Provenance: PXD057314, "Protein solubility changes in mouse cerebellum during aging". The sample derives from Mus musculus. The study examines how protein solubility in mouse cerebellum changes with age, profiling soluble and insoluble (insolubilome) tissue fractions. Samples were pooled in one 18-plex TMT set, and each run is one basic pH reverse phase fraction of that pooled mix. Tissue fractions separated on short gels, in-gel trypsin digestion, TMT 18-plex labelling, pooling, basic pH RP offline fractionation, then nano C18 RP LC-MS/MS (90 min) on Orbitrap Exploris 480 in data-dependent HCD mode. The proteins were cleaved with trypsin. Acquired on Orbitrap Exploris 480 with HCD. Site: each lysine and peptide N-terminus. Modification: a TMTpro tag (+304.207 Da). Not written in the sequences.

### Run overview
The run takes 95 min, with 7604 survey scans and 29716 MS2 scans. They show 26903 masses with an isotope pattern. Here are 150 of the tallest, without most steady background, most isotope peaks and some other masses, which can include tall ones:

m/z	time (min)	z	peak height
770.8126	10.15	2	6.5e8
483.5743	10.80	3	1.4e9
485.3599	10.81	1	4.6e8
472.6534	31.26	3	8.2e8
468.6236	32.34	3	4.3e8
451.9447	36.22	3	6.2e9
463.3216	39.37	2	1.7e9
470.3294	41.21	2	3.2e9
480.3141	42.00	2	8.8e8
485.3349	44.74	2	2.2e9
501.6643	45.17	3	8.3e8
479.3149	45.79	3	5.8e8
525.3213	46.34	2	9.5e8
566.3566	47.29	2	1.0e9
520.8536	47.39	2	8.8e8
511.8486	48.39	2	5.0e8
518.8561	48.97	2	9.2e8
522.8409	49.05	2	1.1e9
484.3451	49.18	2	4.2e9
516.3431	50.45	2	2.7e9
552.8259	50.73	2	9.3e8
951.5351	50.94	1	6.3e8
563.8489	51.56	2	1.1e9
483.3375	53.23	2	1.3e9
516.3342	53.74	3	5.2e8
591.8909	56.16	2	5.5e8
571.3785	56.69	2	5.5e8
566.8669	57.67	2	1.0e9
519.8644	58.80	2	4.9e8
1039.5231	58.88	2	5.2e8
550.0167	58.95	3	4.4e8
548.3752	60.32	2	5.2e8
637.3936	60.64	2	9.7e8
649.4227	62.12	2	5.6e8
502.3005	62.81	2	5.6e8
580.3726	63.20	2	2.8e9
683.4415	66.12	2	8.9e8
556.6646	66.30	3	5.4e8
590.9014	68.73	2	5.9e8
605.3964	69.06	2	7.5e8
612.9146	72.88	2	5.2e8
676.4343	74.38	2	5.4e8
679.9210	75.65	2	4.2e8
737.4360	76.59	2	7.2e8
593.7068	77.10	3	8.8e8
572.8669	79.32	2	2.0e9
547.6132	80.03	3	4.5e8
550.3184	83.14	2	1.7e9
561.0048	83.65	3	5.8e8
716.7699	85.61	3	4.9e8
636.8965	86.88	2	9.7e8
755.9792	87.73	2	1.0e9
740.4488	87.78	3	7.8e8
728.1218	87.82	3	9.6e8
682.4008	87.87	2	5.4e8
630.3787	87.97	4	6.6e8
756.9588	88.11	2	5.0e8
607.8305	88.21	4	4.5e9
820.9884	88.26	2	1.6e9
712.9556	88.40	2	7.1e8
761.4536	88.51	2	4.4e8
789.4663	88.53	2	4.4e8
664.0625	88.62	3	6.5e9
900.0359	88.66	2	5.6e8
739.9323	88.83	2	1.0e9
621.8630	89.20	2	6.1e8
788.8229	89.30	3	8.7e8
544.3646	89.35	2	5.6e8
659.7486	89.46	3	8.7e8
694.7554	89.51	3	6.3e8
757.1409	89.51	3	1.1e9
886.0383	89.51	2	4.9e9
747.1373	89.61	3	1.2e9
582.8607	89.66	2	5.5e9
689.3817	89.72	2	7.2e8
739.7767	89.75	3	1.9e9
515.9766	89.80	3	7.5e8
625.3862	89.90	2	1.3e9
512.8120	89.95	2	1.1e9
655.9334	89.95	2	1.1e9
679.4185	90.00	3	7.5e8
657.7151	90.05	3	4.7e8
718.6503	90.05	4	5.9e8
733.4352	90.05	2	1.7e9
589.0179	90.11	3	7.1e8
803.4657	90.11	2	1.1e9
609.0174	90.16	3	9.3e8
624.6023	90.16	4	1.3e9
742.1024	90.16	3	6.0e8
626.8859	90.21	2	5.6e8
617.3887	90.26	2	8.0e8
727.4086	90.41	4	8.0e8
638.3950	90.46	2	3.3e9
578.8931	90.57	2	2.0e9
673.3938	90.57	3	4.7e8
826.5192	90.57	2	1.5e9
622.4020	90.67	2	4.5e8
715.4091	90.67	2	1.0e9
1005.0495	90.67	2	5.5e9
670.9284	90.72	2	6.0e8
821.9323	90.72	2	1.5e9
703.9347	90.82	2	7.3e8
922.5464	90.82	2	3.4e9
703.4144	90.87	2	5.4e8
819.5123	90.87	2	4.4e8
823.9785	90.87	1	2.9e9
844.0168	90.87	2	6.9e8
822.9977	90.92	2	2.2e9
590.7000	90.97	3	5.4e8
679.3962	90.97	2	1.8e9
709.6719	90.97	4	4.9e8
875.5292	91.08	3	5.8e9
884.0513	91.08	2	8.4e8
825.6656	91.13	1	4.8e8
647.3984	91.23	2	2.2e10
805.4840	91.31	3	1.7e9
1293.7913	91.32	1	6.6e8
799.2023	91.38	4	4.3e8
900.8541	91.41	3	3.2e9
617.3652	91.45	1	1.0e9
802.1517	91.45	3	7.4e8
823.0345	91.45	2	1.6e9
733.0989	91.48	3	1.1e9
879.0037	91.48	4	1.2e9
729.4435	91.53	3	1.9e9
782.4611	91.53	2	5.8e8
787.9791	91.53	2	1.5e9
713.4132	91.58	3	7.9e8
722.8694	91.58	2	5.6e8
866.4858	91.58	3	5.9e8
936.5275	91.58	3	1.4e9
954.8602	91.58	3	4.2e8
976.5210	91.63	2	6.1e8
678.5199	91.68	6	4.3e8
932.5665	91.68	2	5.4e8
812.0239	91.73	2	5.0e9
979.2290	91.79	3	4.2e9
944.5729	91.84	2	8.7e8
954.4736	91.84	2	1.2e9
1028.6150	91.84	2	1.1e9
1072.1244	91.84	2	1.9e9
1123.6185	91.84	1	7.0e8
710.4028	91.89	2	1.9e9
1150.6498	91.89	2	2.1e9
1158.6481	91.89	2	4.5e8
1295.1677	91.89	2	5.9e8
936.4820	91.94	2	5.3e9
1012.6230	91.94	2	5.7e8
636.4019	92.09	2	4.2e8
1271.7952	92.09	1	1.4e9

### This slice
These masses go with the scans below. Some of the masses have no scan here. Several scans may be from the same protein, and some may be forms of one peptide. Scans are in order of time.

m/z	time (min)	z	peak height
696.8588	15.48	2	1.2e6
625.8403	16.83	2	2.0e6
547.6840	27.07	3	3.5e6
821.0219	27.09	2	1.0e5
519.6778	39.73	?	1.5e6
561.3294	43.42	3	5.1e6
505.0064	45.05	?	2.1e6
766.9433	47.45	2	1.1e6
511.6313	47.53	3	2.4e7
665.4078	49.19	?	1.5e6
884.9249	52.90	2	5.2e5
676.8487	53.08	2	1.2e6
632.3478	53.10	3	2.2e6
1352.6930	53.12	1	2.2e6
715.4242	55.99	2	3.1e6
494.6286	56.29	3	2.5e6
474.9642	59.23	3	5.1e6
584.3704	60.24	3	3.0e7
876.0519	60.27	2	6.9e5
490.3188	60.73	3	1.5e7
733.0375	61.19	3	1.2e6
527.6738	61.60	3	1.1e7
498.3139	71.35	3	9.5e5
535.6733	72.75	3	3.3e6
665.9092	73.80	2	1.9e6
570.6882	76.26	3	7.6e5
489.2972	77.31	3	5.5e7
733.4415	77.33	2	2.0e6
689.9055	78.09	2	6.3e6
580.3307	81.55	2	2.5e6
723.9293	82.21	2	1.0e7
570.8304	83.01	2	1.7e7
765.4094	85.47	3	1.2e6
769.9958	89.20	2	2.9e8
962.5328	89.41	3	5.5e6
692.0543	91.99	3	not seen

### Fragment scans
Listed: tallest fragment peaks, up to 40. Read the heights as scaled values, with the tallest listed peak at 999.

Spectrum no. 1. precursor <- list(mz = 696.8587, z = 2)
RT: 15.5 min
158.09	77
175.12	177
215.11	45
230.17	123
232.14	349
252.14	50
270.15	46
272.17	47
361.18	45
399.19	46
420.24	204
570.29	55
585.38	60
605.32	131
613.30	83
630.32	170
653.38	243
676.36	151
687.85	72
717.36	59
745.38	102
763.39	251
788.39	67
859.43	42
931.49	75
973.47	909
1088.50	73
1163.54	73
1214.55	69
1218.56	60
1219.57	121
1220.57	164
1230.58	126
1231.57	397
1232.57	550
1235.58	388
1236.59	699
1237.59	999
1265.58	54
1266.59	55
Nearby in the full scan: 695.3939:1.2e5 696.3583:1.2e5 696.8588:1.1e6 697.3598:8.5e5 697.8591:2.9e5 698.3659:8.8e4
Leading candidate: DGGAASPATEGR
Estimated confidence: secure
Other contenders: none found
Labelled peaks:
- 973.47: y_11
- 232.14: y_2
- 763.39: b_6
- 420.24: b_1
- 175.12: y_1
- 630.32: y_6
- 676.36: b_5
- 605.32: b_4
- 745.38: b_6-H2O
- 613.30: y_6-NH3
- 158.09: y_1-NH3
- 931.49: b_8
- 687.85: precursor-H2O++
- 788.39: y_8
- 717.36: y_7
- 252.14: internal PAT-H2O
- 399.19: internal PATE
- 270.15: internal PAT
- 361.18: y_3
- 215.11: y_2-NH3
- 859.43: y_9

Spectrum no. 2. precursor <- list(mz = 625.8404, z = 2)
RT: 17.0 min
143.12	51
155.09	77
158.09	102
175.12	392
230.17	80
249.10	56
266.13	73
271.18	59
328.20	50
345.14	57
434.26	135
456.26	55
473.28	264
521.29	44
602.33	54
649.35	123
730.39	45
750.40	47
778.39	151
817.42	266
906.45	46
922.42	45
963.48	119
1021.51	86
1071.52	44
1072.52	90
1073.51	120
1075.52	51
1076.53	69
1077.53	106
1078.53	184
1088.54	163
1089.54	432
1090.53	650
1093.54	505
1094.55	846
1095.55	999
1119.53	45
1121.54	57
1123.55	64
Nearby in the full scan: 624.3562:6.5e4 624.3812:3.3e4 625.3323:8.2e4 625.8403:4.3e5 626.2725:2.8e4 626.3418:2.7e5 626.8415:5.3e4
Leading candidate: ESQEQGLR
Estimated confidence: secure
Other contenders: none found
Labelled peaks:
- 175.12: y_1
- 817.42: y_7
- 473.28: y_4
- 778.39: b_4
- 434.26: b_1
- 649.35: b_3
- 963.48: b_6
- 158.09: y_1-NH3
- 271.18: y_2-NH3
- 345.14: internal SQE
- 456.26: y_4-NH3
- 602.33: y_5
- 328.20: y_3-NH3
- 750.40: a_4
- 906.45: b_5
- 730.39: y_6
- 521.29: b_2

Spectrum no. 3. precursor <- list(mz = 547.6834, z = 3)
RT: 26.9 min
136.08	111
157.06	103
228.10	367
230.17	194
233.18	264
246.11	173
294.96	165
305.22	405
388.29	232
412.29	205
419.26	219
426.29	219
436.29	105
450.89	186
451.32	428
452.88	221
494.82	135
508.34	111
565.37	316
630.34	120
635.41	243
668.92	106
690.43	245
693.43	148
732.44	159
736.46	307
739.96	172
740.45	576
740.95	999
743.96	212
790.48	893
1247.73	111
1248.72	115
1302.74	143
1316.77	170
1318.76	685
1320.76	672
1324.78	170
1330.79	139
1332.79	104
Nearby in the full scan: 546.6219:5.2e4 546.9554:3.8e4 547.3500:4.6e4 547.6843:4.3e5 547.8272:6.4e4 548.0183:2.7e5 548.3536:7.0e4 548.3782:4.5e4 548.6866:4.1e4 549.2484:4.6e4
Leading candidate: NKPQGGK
Estimated confidence: secure
Other contenders: none found
Labelled peaks:
- 790.48: y_5
- 451.32: y_1
- 305.22: cleaved tag
- 565.37: y_3
- 426.29: b_2++
- 419.26: b_1
- 693.43: y_4
- 508.34: y_2

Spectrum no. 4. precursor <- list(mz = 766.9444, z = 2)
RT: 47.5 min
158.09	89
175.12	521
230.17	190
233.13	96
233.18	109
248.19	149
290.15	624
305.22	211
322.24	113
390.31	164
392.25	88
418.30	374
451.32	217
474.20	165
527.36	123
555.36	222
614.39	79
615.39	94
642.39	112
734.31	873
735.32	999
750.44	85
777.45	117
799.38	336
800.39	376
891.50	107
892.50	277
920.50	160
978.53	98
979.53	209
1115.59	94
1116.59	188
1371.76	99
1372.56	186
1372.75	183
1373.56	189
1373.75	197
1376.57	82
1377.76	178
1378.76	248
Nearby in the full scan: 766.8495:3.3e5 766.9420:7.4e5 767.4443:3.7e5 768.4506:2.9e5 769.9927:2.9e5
Leading candidate: LHSNYYK
Estimated confidence: secure
Other contenders: none found
Labelled peaks:
- 418.30: b_1
- 555.36: b_2
- 451.32: y_1
- 305.22: cleaved tag
- 390.31: a_1
- 527.36: a_2
- 777.45: y_3
- 642.39: b_3
- 891.50: y_4
- 978.53: y_5
- 1115.59: y_6
- 614.39: y_2

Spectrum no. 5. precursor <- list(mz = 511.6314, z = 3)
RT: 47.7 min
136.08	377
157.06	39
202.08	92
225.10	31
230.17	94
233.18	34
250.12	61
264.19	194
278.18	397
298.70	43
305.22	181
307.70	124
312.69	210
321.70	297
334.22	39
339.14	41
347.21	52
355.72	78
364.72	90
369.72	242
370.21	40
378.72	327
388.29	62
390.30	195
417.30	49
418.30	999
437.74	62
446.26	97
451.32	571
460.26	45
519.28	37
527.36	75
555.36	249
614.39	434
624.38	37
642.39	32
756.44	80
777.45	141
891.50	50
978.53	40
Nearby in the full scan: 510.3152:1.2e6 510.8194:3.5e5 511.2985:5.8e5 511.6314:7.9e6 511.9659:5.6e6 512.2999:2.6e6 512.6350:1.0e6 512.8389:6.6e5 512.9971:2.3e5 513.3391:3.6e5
The same neutral mass as scan 4, in a different charge state and at about the same time. Shared peaks include that scan's b_1, b_2, b_3, y_1, y_2, y_3, y_4 and y_5.
Leading candidate: LHSNYYK
Estimated confidence: secure
Other contenders: none found
Labelled peaks:
- 418.30: b_1
- 451.32: y_1
- 614.39: y_2
- 278.18: b_2++
- 136.08: immonium Y
- 378.72: b_4++
- 321.70: b_3++
- 555.36: b_2
- 369.72: b_4-H2O++
- 312.69: b_3-H2O++
- 390.30: a_1
- 305.22: cleaved tag
- 777.45: y_3
- 202.08: internal SN
- 756.44: b_4
- 527.36: a_2
- 891.50: y_4
- 460.26: b_5++
- 339.14: internal HSN
- 370.21: b_4-NH3++
- 978.53: y_5
- 624.38: b_3-H2O
- 642.39: b_3
- 225.10: internal HS

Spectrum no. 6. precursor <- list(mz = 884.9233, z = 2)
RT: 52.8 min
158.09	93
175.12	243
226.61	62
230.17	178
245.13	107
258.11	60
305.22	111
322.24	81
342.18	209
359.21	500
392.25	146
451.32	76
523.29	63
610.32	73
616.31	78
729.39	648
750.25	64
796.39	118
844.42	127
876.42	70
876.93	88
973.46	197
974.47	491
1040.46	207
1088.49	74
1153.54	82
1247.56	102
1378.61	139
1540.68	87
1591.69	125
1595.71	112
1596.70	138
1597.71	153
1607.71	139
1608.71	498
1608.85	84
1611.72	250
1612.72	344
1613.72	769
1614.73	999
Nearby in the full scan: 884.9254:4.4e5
Leading candidate: SMSADEDLQEPSR
Estimated confidence: secure
Other contenders: none found
Labelled peaks:
- 729.39: y_6
- 359.21: y_3
- 175.12: y_1
- 342.18: y_3-NH3
- 1040.46: b_7
- 973.46: y_8
- 392.25: b_1
- 844.42: y_7
- 796.39: b_5
- 305.22: cleaved tag
- 245.13: y_2-NH3
- 158.09: y_1-NH3
- 1153.54: b_8
- 616.31: y_5
- 1088.49: y_9
- 610.32: b_3
- 523.29: b_2

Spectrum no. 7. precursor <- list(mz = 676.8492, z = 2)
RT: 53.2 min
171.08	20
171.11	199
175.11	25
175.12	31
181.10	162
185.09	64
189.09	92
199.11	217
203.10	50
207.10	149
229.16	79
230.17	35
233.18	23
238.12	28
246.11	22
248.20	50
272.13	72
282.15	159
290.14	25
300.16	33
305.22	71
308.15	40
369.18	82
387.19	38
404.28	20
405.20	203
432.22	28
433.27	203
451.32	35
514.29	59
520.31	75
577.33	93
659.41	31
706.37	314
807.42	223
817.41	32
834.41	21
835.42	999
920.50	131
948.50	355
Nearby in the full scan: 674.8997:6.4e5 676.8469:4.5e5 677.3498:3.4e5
Leading candidate: QSGEELPTTS
Estimated confidence: secure
Other contenders: none found
Labelled peaks:
- 835.42: b_5
- 948.50: b_6
- 706.37: b_4
- 807.42: a_5
- 199.11: internal PT
- 433.27: b_1
- 405.20: y_4
- 171.11: internal PT-CO
- 181.10: internal PT-H2O
- 282.15: internal PTT-H2O
- 207.10: y_2
- 920.50: a_6
- 577.33: b_3
- 189.09: y_2-H2O
- 520.31: b_2
- 305.22: cleaved tag
- 185.09: internal TT-H2O
- 203.10: internal TT
- 308.15: y_3
- 387.19: y_4-H2O
- 300.16: internal PTT
- 817.41: b_5-H2O
- 290.14: y_3-H2O
- 175.11: internal TT-CO

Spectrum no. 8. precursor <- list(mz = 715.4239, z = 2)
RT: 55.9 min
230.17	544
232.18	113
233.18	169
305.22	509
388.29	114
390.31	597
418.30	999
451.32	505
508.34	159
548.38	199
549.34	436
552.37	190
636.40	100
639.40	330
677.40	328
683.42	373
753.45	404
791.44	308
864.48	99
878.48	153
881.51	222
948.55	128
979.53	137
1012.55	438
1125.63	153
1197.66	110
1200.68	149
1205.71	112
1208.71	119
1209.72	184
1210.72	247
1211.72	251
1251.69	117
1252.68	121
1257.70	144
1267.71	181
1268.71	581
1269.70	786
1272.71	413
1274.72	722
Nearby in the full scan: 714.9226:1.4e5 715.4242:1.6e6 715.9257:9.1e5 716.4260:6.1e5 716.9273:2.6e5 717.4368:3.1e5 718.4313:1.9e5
Leading candidate: LMQNSTK
Estimated confidence: secure
Other contenders: none found
Labelled peaks:
- 418.30: b_1
- 390.31: a_1
- 305.22: cleaved tag
- 451.32: y_1
- 1012.55: y_6
- 549.34: b_2
- 753.45: y_4
- 639.40: y_3
- 677.40: b_3
- 791.44: b_4
- 881.51: y_5
- 552.37: y_2
- 878.48: b_5
- 979.53: b_6
- 864.48: y_5-NH3

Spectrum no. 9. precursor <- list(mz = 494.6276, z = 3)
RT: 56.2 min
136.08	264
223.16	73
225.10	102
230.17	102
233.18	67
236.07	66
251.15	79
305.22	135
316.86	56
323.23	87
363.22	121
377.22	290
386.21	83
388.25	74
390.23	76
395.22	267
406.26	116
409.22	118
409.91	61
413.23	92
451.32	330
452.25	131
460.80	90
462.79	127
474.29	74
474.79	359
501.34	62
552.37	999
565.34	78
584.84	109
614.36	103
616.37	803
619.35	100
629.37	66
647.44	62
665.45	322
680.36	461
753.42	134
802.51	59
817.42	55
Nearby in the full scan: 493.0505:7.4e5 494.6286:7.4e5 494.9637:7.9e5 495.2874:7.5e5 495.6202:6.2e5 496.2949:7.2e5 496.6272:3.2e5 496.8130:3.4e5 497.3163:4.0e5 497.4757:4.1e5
Leading candidate: M[+15.9949]LDHLTK
Estimated confidence: secure
Other contenders: none found
Labelled peaks:
- 552.37: y_2
- 616.37: b_3-CH4SO
- 680.36: b_3
- 451.32: y_1
- 665.45: y_3
- 305.22: cleaved tag
- 753.42: b_4-CH4SO
- 452.25: b_1
- 409.22: b_4++
- 565.34: b_2
- 501.34: b_2-CH4SO
- 647.44: y_3-H2O
- 802.51: y_4
- 817.42: b_4

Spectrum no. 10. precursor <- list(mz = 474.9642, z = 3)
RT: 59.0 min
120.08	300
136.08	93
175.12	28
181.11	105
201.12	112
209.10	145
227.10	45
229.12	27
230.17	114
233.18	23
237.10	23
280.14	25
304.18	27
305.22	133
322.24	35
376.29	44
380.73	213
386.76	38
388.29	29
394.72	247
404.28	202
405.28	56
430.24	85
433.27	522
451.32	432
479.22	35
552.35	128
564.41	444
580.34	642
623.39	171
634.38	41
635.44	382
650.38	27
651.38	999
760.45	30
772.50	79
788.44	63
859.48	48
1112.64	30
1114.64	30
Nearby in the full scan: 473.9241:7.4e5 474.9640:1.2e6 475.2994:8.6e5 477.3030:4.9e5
Leading candidate: QFAHALK
Estimated confidence: secure
Other contenders: none found
Labelled peaks:
- 651.38: b_3
- 580.34: b_2
- 433.27: b_1
- 564.41: y_2
- 451.32: y_1
- 635.44: y_3
- 120.08: immonium F
- 394.72: b_4++
- 623.39: a_3
- 209.10: internal AH
- 305.22: cleaved tag
- 552.35: a_2
- 181.11: internal AH-CO
- 430.24: b_5++
- 772.50: y_4
- 788.44: b_4
- 405.28: a_1
- 859.48: b_5
- 386.76: y_4++
- 760.45: a_4
- 280.14: internal AHA

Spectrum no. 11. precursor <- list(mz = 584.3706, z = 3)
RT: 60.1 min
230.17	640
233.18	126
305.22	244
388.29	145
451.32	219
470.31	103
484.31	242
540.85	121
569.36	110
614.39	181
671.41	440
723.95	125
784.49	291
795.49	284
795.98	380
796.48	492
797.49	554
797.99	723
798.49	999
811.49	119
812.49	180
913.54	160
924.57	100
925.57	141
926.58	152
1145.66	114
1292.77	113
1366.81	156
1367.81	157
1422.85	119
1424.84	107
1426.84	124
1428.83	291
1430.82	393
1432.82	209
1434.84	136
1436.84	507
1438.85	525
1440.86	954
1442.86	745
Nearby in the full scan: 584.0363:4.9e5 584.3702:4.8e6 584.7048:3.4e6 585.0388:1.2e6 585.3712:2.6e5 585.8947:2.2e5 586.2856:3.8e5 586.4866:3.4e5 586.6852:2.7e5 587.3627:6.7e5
Leading candidate: TKELGYK
Estimated confidence: favoured
Other contenders: TKEIGYK (outside chance)
Labelled peaks for the first candidate:
- 671.41: y_3
- 784.49: y_4
- 305.22: cleaved tag
- 484.31: b_3++
- 451.32: y_1
- 614.39: y_2
- 913.54: y_5
- 540.85: b_4++
- 569.36: b_5++

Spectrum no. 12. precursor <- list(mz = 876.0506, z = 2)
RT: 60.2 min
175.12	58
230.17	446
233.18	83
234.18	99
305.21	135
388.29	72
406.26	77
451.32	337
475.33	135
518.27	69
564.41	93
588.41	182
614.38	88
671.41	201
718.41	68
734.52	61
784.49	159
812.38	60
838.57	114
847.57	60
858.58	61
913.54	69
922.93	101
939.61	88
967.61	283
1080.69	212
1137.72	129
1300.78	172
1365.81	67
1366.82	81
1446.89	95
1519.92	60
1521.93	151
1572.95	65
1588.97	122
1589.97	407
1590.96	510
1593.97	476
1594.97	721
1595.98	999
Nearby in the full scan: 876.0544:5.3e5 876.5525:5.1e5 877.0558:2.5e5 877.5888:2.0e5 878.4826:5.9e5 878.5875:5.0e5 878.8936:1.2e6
Leading candidate: TKELGYK
Estimated confidence: favoured
Other contenders: TKEIGYK (outside chance)
Labelled peaks for the first candidate:
- 451.32: y_1
- 967.61: b_3
- 1080.69: b_4
- 671.41: y_3
- 1300.78: b_6
- 784.49: y_4
- 305.21: cleaved tag
- 1137.72: b_5
- 838.57: b_2
- 614.38: y_2
- 939.61: a_3
- 406.26: b_1
- 913.54: y_5

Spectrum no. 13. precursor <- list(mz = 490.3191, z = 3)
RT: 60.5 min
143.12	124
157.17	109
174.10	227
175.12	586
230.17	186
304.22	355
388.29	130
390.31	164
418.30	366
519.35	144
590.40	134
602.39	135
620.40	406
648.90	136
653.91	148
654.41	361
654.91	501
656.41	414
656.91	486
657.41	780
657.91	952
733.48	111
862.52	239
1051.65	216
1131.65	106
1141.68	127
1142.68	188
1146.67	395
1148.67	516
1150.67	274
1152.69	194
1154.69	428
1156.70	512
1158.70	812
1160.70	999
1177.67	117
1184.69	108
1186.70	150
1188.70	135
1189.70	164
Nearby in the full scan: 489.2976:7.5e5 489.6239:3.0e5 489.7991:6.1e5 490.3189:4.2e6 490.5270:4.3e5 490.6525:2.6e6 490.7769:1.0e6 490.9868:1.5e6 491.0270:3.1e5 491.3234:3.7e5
Leading candidate: ITTLEKR
Estimated confidence: probable
Other contenders: LTTIEKR (outside chance)
Labelled peaks for the first candidate:
- 175.12: y_1
- 620.40: b_3
- 418.30: b_1
- 304.22: y_2++
- 862.52: b_5
- 1051.65: y_6
- 390.31: a_1
- 519.35: b_2
- 602.39: b_3-H2O
- 590.40: y_2-NH3
- 733.48: b_4

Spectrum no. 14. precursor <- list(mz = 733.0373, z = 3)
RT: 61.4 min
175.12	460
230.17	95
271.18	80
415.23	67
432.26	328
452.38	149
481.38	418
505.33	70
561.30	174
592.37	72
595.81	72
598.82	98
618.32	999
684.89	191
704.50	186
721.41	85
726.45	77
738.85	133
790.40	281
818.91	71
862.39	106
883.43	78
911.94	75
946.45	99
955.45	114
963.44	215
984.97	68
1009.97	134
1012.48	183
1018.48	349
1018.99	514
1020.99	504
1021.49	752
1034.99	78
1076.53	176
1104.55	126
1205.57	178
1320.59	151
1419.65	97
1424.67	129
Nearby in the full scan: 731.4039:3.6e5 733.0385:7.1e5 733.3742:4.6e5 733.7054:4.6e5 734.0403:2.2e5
Leading candidate: SLSERDELTEDGEGSIR
Estimated confidence: secure
Other contenders: none found
Labelled peaks:
- 618.32: y_6
- 175.12: y_1
- 432.26: y_4
- 790.40: b_11++
- 963.44: y_9
- 1205.57: y_11
- 1076.53: y_10
- 561.30: y_5
- 1320.59: y_12
- 738.85: y_13++
- 1104.55: b_7-NH3
- 955.45: b_15++
- 862.39: y_8
- 946.45: b_15-H2O++
- 721.41: b_4
- 271.18: y_2-NH3
- 883.43: b_13++
- 911.94: b_14++
- 592.37: b_3
- 818.91: b_12++
- 505.33: b_2
- 415.23: y_4-NH3

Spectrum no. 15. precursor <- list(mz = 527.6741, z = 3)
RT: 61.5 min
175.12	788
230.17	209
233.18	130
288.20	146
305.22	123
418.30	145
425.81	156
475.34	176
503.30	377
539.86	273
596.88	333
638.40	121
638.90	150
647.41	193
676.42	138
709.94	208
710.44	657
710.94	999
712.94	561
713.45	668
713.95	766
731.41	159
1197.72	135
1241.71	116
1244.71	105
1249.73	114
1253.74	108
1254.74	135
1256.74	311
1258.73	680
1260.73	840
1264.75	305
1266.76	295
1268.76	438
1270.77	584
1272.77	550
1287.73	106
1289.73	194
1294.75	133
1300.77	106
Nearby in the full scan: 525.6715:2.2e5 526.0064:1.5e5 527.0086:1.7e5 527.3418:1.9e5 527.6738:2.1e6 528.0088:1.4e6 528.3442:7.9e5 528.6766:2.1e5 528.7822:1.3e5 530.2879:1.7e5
Leading candidate: LKVENTIR
Estimated confidence: secure
Other contenders: none found
Labelled peaks:
- 175.12: y_1
- 503.30: y_4
- 596.88: b_5++
- 539.86: b_4++
- 647.41: b_6++
- 475.34: b_3++
- 731.41: y_6
- 425.81: b_2++
- 638.90: b_6-H2O++ isotope
- 288.20: y_2
- 418.30: b_1
- 305.22: cleaved tag
- 638.40: b_6-H2O++

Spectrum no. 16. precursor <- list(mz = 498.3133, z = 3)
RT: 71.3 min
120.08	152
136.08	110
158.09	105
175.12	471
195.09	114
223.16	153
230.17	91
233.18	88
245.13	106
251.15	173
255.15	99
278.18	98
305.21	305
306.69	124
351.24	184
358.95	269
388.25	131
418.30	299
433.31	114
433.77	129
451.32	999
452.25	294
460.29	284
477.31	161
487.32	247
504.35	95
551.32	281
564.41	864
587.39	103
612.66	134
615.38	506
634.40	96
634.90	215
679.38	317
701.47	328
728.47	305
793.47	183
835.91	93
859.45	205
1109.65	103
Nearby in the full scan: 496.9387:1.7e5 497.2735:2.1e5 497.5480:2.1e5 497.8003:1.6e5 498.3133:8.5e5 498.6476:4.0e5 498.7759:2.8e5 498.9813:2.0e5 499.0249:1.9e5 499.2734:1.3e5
Leading candidate: M[+15.9949]VQLHLK
Estimated confidence: secure
Other contenders: none found
Labelled peaks:
- 451.32: y_1
- 564.41: y_2
- 615.38: b_3-CH4SO
- 701.47: y_3
- 679.38: b_3
- 305.21: cleaved tag
- 728.47: b_4-CH4SO
- 452.25: b_1
- 551.32: b_2
- 487.32: b_2-CH4SO
- 351.24: y_3++
- 433.31: y_1-H2O

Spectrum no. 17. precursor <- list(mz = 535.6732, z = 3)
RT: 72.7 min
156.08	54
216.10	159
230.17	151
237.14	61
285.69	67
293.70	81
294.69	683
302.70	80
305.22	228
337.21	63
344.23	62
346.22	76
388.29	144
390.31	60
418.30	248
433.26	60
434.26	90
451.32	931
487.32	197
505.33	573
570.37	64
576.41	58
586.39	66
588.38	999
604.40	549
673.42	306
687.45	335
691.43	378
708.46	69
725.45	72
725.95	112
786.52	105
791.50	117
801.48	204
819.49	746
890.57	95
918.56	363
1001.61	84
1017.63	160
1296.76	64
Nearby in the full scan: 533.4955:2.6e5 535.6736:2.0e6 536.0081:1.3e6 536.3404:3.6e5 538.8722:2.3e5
Leading candidate: LSVSQVVHK
Estimated confidence: secure
Other contenders: none found
Labelled peaks:
- 588.38: y_2
- 451.32: y_1
- 819.49: b_5
- 294.69: y_2++
- 505.33: b_2
- 604.40: b_3
- 691.43: b_4
- 918.56: b_6
- 687.45: y_3
- 673.42: b_4-H2O
- 418.30: b_1
- 305.22: cleaved tag
- 801.48: b_5-H2O
- 487.32: b_2-H2O
- 1017.63: b_7
- 216.10: internal SQ
- 791.50: a_5
- 786.52: y_4
- 890.57: a_6
- 1001.61: y_6
- 586.39: b_3-H2O
- 570.37: y_2-H2O
- 344.23: y_3++
- 237.14: internal VH
- 390.31: a_1
- 576.41: a_3

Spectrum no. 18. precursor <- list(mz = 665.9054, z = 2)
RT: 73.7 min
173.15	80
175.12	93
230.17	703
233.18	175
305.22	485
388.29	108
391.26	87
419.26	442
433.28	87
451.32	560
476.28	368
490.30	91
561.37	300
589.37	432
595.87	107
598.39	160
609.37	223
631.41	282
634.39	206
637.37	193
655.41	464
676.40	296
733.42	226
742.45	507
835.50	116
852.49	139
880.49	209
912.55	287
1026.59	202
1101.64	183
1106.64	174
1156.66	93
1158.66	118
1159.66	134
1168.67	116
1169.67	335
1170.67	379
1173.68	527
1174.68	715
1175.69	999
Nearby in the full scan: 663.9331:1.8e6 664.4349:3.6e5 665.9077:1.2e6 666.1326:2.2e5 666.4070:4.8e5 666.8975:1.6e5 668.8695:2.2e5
Leading candidate: NGLSGFK
Estimated confidence: secure
Other contenders: none found
Labelled peaks:
- 451.32: y_1
- 742.45: y_4
- 305.22: cleaved tag
- 655.41: y_3
- 419.26: b_1
- 589.37: b_3
- 476.28: b_2
- 561.37: a_3
- 676.40: b_4
- 912.55: y_6
- 733.42: b_5
- 880.49: b_6
- 598.39: y_2
- 852.49: a_6
- 391.26: a_1

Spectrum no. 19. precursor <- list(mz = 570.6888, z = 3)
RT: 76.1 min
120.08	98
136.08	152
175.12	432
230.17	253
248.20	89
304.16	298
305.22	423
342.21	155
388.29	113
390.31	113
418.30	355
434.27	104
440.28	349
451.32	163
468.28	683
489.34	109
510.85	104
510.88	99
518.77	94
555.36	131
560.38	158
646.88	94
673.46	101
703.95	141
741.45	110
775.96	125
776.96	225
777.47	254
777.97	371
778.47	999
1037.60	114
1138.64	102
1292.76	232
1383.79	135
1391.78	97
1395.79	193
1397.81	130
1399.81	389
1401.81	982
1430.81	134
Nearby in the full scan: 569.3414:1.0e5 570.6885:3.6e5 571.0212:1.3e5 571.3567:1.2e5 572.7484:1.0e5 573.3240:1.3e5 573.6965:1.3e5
Leading candidate: IAALTKAEER
Estimated confidence: secure
Other contenders: none found
Labelled peaks:
- 175.12: y_1
- 305.22: cleaved tag
- 418.30: b_1
- 304.16: y_2
- 1292.76: y_9
- 560.38: b_3
- 703.95: b_8++
- 1037.60: y_6
- 390.31: a_1
- 489.34: b_2
- 673.46: b_4
- 646.88: y_9++

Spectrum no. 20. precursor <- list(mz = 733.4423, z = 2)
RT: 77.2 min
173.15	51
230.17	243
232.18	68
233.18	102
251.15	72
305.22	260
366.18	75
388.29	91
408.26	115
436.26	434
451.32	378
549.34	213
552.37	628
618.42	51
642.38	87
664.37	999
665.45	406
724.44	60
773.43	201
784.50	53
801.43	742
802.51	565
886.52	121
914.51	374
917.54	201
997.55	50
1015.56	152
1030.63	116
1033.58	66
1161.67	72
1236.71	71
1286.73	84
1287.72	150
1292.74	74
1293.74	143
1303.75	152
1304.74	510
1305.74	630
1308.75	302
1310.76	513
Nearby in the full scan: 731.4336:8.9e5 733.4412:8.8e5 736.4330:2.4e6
Against scan 9, this peptide measures about 15.99 Da lighter. The peaks in common include that scan's y_1, y_2, y_3 and y_4. Moved by the same mass: that scan's b_1 to 436.26, b_2 to 549.34, b_3 to 664.37, b_4 to 801.43.
Leading candidate: MLDHLTK
Estimated confidence: secure
Other contenders: none found
Labelled peaks:
- 664.37: b_3
- 801.43: b_4
- 552.37: y_2
- 802.51: y_4
- 436.26: b_1
- 665.45: y_3
- 451.32: y_1
- 914.51: b_5
- 305.22: cleaved tag
- 549.34: b_2
- 773.43: a_4
- 917.54: y_5
- 1015.56: b_6
- 886.52: a_5
- 1030.63: y_6
- 408.26: a_1
- 366.18: internal LDH
- 251.15: internal HL
- 724.44: precursor-H2O++
- 784.50: y_4-H2O
- 997.55: b_6-H2O

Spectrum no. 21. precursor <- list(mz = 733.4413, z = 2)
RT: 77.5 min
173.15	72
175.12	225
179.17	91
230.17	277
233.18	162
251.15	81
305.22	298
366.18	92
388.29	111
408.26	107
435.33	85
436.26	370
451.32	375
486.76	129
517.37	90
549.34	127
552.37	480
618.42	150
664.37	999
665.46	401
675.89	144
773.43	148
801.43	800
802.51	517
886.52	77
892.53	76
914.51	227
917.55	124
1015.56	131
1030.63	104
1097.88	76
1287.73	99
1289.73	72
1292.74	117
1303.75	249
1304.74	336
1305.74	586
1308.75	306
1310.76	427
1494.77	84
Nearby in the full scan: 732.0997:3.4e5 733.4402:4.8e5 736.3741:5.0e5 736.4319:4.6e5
Same precursor as scan 20 and at about the same time. Shared peaks include that scan's b_5, b_6, y_1, y_2, y_3, y_4, y_5 and y_6.
Leading candidate: MLDHLTK
Estimated confidence: secure
Other contenders: none found
Labelled peaks:
- 664.37: b_3
- 801.43: b_4
- 802.51: y_4
- 552.37: y_2
- 665.46: y_3
- 451.32: y_1
- 436.26: b_1
- 305.22: cleaved tag
- 914.51: b_5
- 773.43: a_4
- 1015.56: b_6
- 549.34: b_2
- 917.55: y_5
- 408.26: a_1
- 1030.63: y_6
- 366.18: internal LDH
- 251.15: internal HL
- 886.52: a_5

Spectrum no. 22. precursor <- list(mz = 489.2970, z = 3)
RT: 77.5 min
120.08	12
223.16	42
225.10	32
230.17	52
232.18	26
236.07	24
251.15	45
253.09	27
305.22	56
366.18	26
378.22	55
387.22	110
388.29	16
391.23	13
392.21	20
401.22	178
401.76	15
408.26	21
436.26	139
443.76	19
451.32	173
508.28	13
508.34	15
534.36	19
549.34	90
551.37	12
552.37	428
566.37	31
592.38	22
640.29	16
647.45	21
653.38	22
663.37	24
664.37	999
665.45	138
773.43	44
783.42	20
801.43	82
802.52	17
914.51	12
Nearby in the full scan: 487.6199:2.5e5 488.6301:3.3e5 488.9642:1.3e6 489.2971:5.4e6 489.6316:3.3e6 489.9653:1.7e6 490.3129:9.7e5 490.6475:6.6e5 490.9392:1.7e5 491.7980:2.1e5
Same neutral mass as scan 20, at another charge and at about the same time. The peaks in common include scan 20's b_2, b_3, b_4, b_5, y_1, y_2, y_3 and y_4.
Leading candidate: MLDHLTK
Estimated confidence: secure
Other contenders: none found
Labelled peaks:
- 664.37: b_3
- 552.37: y_2
- 401.22: b_4++
- 451.32: y_1
- 436.26: b_1
- 665.45: y_3
- 549.34: b_2
- 801.43: b_4
- 305.22: cleaved tag
- 251.15: internal HL
- 773.43: a_4
- 223.16: internal HL-CO
- 225.10: internal DH-CO
- 253.09: internal DH
- 366.18: internal LDH
- 408.26: a_1
- 647.45: y_3-H2O
- 392.21: b_4-H2O++
- 783.42: b_4-H2O
- 534.36: y_2-H2O
- 802.52: y_4
- 401.76: y_4++
- 508.28: b_6++
- 914.51: b_5

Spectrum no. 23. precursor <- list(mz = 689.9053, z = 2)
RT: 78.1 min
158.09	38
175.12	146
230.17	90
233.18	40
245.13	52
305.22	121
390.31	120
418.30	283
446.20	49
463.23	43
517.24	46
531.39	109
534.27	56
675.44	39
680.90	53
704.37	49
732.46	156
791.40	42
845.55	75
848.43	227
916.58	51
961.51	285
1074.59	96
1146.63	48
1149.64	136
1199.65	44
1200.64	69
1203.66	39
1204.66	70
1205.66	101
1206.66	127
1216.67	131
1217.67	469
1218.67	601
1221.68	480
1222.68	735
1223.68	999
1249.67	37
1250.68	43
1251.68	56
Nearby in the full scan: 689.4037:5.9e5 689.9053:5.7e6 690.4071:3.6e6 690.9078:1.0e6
Leading candidate: LLGSGLAGGSSR
Estimated confidence: secure
Other contenders: none found
Labelled peaks:
- 961.51: y_11
- 418.30: b_1
- 848.43: y_10
- 732.46: b_5
- 175.12: y_1
- 305.22: cleaved tag
- 390.31: a_1
- 531.39: b_2
- 845.55: b_6
- 534.27: y_6
- 680.90: precursor-H2O++
- 245.13: y_2-NH3
- 916.58: b_7
- 704.37: y_8
- 446.20: y_5-NH3
- 517.24: y_6-NH3
- 463.23: y_5
- 791.40: y_9
- 675.44: b_4
- 158.09: y_1-NH3

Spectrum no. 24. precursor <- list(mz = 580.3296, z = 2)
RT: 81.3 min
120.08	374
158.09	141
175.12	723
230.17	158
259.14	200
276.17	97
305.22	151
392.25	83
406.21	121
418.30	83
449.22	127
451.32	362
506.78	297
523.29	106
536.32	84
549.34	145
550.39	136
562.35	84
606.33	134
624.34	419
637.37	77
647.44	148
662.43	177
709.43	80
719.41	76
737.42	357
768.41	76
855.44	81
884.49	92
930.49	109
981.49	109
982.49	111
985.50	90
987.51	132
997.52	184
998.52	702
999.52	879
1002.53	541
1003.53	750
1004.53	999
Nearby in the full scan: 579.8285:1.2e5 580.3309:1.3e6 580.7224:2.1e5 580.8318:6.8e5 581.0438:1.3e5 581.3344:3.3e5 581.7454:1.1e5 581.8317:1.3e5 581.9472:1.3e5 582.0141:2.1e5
Leading candidate: SMTLFTR
Estimated confidence: secure
Other contenders: none found
Labelled peaks:
- 175.12: y_1
- 624.34: b_3
- 120.08: immonium F
- 737.42: b_4
- 259.14: y_2-NH3
- 305.22: cleaved tag
- 158.09: y_1-NH3
- 606.33: b_3-H2O
- 406.21: y_3-NH3
- 523.29: b_2
- 276.17: y_2
- 884.49: b_5
- 536.32: y_4
- 392.25: b_1
- 709.43: a_4
- 637.37: y_5
- 719.41: b_4-H2O
- 768.41: y_6

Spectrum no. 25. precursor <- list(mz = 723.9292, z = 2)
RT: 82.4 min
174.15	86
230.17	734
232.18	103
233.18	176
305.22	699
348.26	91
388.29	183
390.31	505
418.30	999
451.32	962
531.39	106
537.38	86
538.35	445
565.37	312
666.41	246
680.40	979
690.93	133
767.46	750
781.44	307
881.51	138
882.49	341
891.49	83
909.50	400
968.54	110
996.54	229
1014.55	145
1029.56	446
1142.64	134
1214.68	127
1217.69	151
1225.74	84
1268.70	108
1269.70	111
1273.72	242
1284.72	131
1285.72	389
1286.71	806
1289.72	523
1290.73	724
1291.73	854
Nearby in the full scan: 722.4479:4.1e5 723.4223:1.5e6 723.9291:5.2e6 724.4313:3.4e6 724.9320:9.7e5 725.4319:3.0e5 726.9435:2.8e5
Leading candidate: LFDTQSK
Estimated confidence: secure
Other contenders: none found
Labelled peaks:
- 418.30: b_1
- 680.40: b_3
- 451.32: y_1
- 767.46: y_4
- 305.22: cleaved tag
- 390.31: a_1
- 1029.56: y_6
- 538.35: y_2
- 909.50: b_5
- 882.49: y_5
- 565.37: b_2
- 781.44: b_4
- 666.41: y_3
- 996.54: b_6
- 881.51: a_5
- 968.54: a_6
- 537.38: a_2
- 891.49: b_5-H2O

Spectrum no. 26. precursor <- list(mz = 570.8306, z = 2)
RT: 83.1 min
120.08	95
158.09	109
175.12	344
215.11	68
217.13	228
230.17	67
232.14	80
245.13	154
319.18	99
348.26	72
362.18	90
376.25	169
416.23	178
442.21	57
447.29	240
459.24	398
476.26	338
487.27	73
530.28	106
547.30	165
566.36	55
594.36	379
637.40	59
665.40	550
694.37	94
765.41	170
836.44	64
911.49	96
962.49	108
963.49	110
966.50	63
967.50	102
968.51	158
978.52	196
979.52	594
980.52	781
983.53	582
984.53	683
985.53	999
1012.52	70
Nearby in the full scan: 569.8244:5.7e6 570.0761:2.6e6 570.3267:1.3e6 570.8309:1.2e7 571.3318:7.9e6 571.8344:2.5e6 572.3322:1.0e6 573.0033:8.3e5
Leading candidate: AAFAPFGR
Estimated confidence: secure
Other contenders: none found
Labelled peaks:
- 665.40: b_4
- 459.24: y_4-NH3
- 594.36: b_3
- 175.12: y_1
- 476.26: y_4
- 447.29: b_2
- 765.41: y_7
- 376.25: b_1
- 547.30: y_5
- 158.09: y_1-NH3
- 530.28: y_5-NH3
- 120.08: immonium F
- 694.37: y_6
- 362.18: y_3-NH3
- 232.14: y_2
- 348.26: a_1
- 215.11: y_2-NH3
- 637.40: a_4
- 566.36: a_3

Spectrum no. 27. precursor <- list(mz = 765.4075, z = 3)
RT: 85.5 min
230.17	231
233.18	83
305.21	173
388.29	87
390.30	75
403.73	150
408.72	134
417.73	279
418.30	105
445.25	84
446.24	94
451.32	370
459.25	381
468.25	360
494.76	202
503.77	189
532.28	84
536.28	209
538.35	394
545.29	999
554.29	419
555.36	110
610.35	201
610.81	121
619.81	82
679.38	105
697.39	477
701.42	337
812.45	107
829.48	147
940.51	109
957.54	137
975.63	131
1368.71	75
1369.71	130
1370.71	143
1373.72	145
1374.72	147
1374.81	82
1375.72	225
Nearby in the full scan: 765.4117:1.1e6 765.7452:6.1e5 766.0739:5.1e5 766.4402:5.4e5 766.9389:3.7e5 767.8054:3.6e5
Leading candidate: SFASHTATMVQQYSK
Estimated confidence: probable
Other contenders: none found
Labelled peaks:
- 545.29: b_8-H2O++
- 697.39: b_4
- 554.29: b_8++
- 538.35: y_2
- 459.25: b_6-H2O++
- 451.32: y_1
- 468.25: b_6++
- 701.42: y_3
- 417.73: b_5++
- 494.76: b_7-H2O++
- 610.35: b_3
- 503.77: b_7++
- 305.21: cleaved tag
- 829.48: y_4
- 957.54: y_5
- 408.72: b_5-H2O++
- 610.81: b_9-H2O++
- 940.51: y_5-NH3
- 812.45: y_4-NH3
- 679.38: b_4-H2O
- 619.81: b_9++

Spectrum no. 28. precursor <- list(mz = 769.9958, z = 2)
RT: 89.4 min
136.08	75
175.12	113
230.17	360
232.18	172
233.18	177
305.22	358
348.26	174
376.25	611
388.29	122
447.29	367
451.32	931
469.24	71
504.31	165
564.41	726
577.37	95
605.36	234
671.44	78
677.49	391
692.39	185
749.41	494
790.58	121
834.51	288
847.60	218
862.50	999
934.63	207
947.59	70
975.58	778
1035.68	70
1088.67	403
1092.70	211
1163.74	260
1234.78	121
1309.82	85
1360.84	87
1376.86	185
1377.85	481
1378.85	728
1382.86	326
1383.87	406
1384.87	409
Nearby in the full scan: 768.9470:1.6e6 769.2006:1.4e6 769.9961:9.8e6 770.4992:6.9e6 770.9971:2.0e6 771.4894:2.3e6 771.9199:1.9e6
Leading candidate: AAGTSGLILK
Estimated confidence: secure
Other contenders: none found
Labelled peaks:
- 862.50: b_7
- 451.32: y_1
- 975.58: b_8
- 564.41: y_2
- 376.25: b_1
- 749.41: b_6
- 1088.67: b_9
- 677.49: y_3
- 447.29: b_2
- 305.22: cleaved tag
- 834.51: a_7
- 1163.74: y_9
- 605.36: b_4
- 847.60: y_5
- 1092.70: y_8
- 934.63: y_6
- 692.39: b_5
- 348.26: a_1
- 504.31: b_3
- 790.58: y_4
- 577.37: a_4
- 1035.68: y_7
- 947.59: a_8

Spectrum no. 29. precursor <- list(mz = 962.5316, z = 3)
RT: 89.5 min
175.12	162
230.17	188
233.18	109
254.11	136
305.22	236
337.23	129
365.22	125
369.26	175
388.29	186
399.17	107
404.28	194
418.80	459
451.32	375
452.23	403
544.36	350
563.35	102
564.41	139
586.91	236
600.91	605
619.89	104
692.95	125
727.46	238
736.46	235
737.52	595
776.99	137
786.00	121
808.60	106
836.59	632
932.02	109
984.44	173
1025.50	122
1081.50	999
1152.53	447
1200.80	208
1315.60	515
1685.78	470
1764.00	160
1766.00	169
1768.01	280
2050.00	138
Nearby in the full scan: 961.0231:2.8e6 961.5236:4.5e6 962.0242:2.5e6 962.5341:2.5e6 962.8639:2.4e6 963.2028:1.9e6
Leading candidate: KVPPGLPSSVYAPSASTADYNR
Estimated confidence: secure
Other contenders: none found
Labelled peaks:
- 1081.50: y_10
- 836.59: b_2
- 600.91: b_6++
- 737.52: b_1
- 1315.60: y_12
- 1685.78: y_16
- 418.80: b_2++
- 1152.53: y_11
- 452.23: y_3
- 544.36: b_5++
- 727.46: b_9-H2O++
- 305.22: cleaved tag
- 736.46: b_9++
- 1200.80: b_6
- 369.26: b_1++
- 984.44: y_9
- 175.12: y_1
- 2050.00: y_20
- 776.99: b_10-H2O++
- 692.95: b_8++
- 365.22: internal PPGL
- 1025.50: y_20++
- 786.00: b_10++
- 808.60: a_2

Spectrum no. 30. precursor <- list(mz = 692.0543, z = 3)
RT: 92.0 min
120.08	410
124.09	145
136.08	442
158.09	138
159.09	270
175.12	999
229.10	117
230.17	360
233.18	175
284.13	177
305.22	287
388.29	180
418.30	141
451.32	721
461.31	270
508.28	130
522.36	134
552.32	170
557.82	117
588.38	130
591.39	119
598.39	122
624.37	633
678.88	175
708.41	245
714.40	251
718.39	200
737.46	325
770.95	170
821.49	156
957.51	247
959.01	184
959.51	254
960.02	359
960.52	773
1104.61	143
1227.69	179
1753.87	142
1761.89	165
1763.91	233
Leading candidate: MMKDLEALMLDR
Estimated confidence: secure
Other contenders: none found
Labelled peaks:
- 175.12: y_1
- 960.52: y_8
- 305.22: cleaved tag
- 714.40: b_7++
- 718.39: y_6
- 678.88: b_6++
- 770.95: b_8++
- 158.09: y_1-NH3
- 557.82: b_4++

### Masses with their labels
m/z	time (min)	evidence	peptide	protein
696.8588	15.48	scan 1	DGGAASPATEGR	Clasp1
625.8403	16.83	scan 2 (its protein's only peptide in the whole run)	ESQEQGLR	Hip1r (rests on one peptide)
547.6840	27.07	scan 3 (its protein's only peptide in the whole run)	NKPQGGK	Pum3 (rests on one peptide)
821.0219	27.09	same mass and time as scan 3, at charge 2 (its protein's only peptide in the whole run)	NKPQGGK	Pum3 (rests on one peptide)
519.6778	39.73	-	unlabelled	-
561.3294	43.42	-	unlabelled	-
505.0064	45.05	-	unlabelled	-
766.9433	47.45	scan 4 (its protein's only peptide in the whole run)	LHSNYYK	Uqcc2 (rests on one peptide)
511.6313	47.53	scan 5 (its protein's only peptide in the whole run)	LHSNYYK	Uqcc2 (rests on one peptide)
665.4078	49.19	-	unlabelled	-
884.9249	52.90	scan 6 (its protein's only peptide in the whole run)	SMSADEDLQEPSR	Nelfe (rests on one peptide)
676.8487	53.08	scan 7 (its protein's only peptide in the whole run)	QSGEELPTTS	Spag7 (rests on one peptide)
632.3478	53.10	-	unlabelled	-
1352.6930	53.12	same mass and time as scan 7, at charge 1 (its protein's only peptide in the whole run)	QSGEELPTTS	Spag7 (rests on one peptide)
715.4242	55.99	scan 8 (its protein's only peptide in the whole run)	LMQNSTK	Atp8a2 (rests on one peptide)
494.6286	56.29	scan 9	M[+15.9949]LDHLTK	Ppfia2
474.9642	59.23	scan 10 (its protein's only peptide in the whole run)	QFAHALK	Pfkfb2 (rests on one peptide)
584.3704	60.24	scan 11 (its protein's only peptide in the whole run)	TKELGYK (I or L uncertain)	Lrpap1 (rests on one peptide)
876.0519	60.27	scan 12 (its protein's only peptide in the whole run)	TKELGYK (I or L uncertain)	Lrpap1 (rests on one peptide)
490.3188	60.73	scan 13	ITTLEKR	Ppfia2 (or a close relative)
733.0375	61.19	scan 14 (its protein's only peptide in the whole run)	SLSERDELTEDGEGSIR	Stac2 (rests on one peptide)
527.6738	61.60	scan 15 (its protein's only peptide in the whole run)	LKVENTIR	Leo1 (rests on one peptide)
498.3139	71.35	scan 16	M[+15.9949]VQLHLK	Tcf4
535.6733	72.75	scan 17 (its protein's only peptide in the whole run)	LSVSQVVHK	Serpina3m (or a close relative) (rests on one peptide)
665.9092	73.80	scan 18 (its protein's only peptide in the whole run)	NGLSGFK	Kndc1 (rests on one peptide)
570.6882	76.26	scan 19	IAALTKAEER	Ppfia2
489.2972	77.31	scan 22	MLDHLTK	Ppfia2
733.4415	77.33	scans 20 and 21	MLDHLTK	Ppfia2
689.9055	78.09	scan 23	LLGSGLAGGSSR	Clasp1
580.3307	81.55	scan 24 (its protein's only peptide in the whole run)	SMTLFTR	Thyn1 (rests on one peptide)
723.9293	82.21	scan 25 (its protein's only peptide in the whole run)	LFDTQSK	Wdr45 (rests on one peptide)
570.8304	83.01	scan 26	AAFAPFGR	Tia1
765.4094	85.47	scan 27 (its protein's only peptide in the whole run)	SFASHTATMVQQYSK	Ncoa7 (rests on one peptide)
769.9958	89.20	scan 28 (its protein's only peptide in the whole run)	AAGTSGLILK	Itpka (rests on one peptide)
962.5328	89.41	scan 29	KVPPGLPSSVYAPSASTADYNR	Tcf4
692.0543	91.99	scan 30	MMKDLEALMLDR	Pgm1

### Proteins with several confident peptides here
- Scans 1 and 23: 2 peptides of CLIP-associating protein 1 (Clasp1, Q80TV8). These scans cover residues 692-703 and 1215-1226 of its 1535 residues.
- Scans 9, 13, 19, 20, 21 and 22: 3 peptides of Liprin-alpha-2 (Ppfia2, Q8BSS9). These scans cover residues 340-346, 417-426 and 1050-1056 of its 1257 residues. 1 of the peptides could also come from a close relative.
- Scans 16 and 29: 2 peptides of Transcription factor 4 (Tcf4, Q60722). These scans cover residues 174-195 and 593-599 of its 670 residues.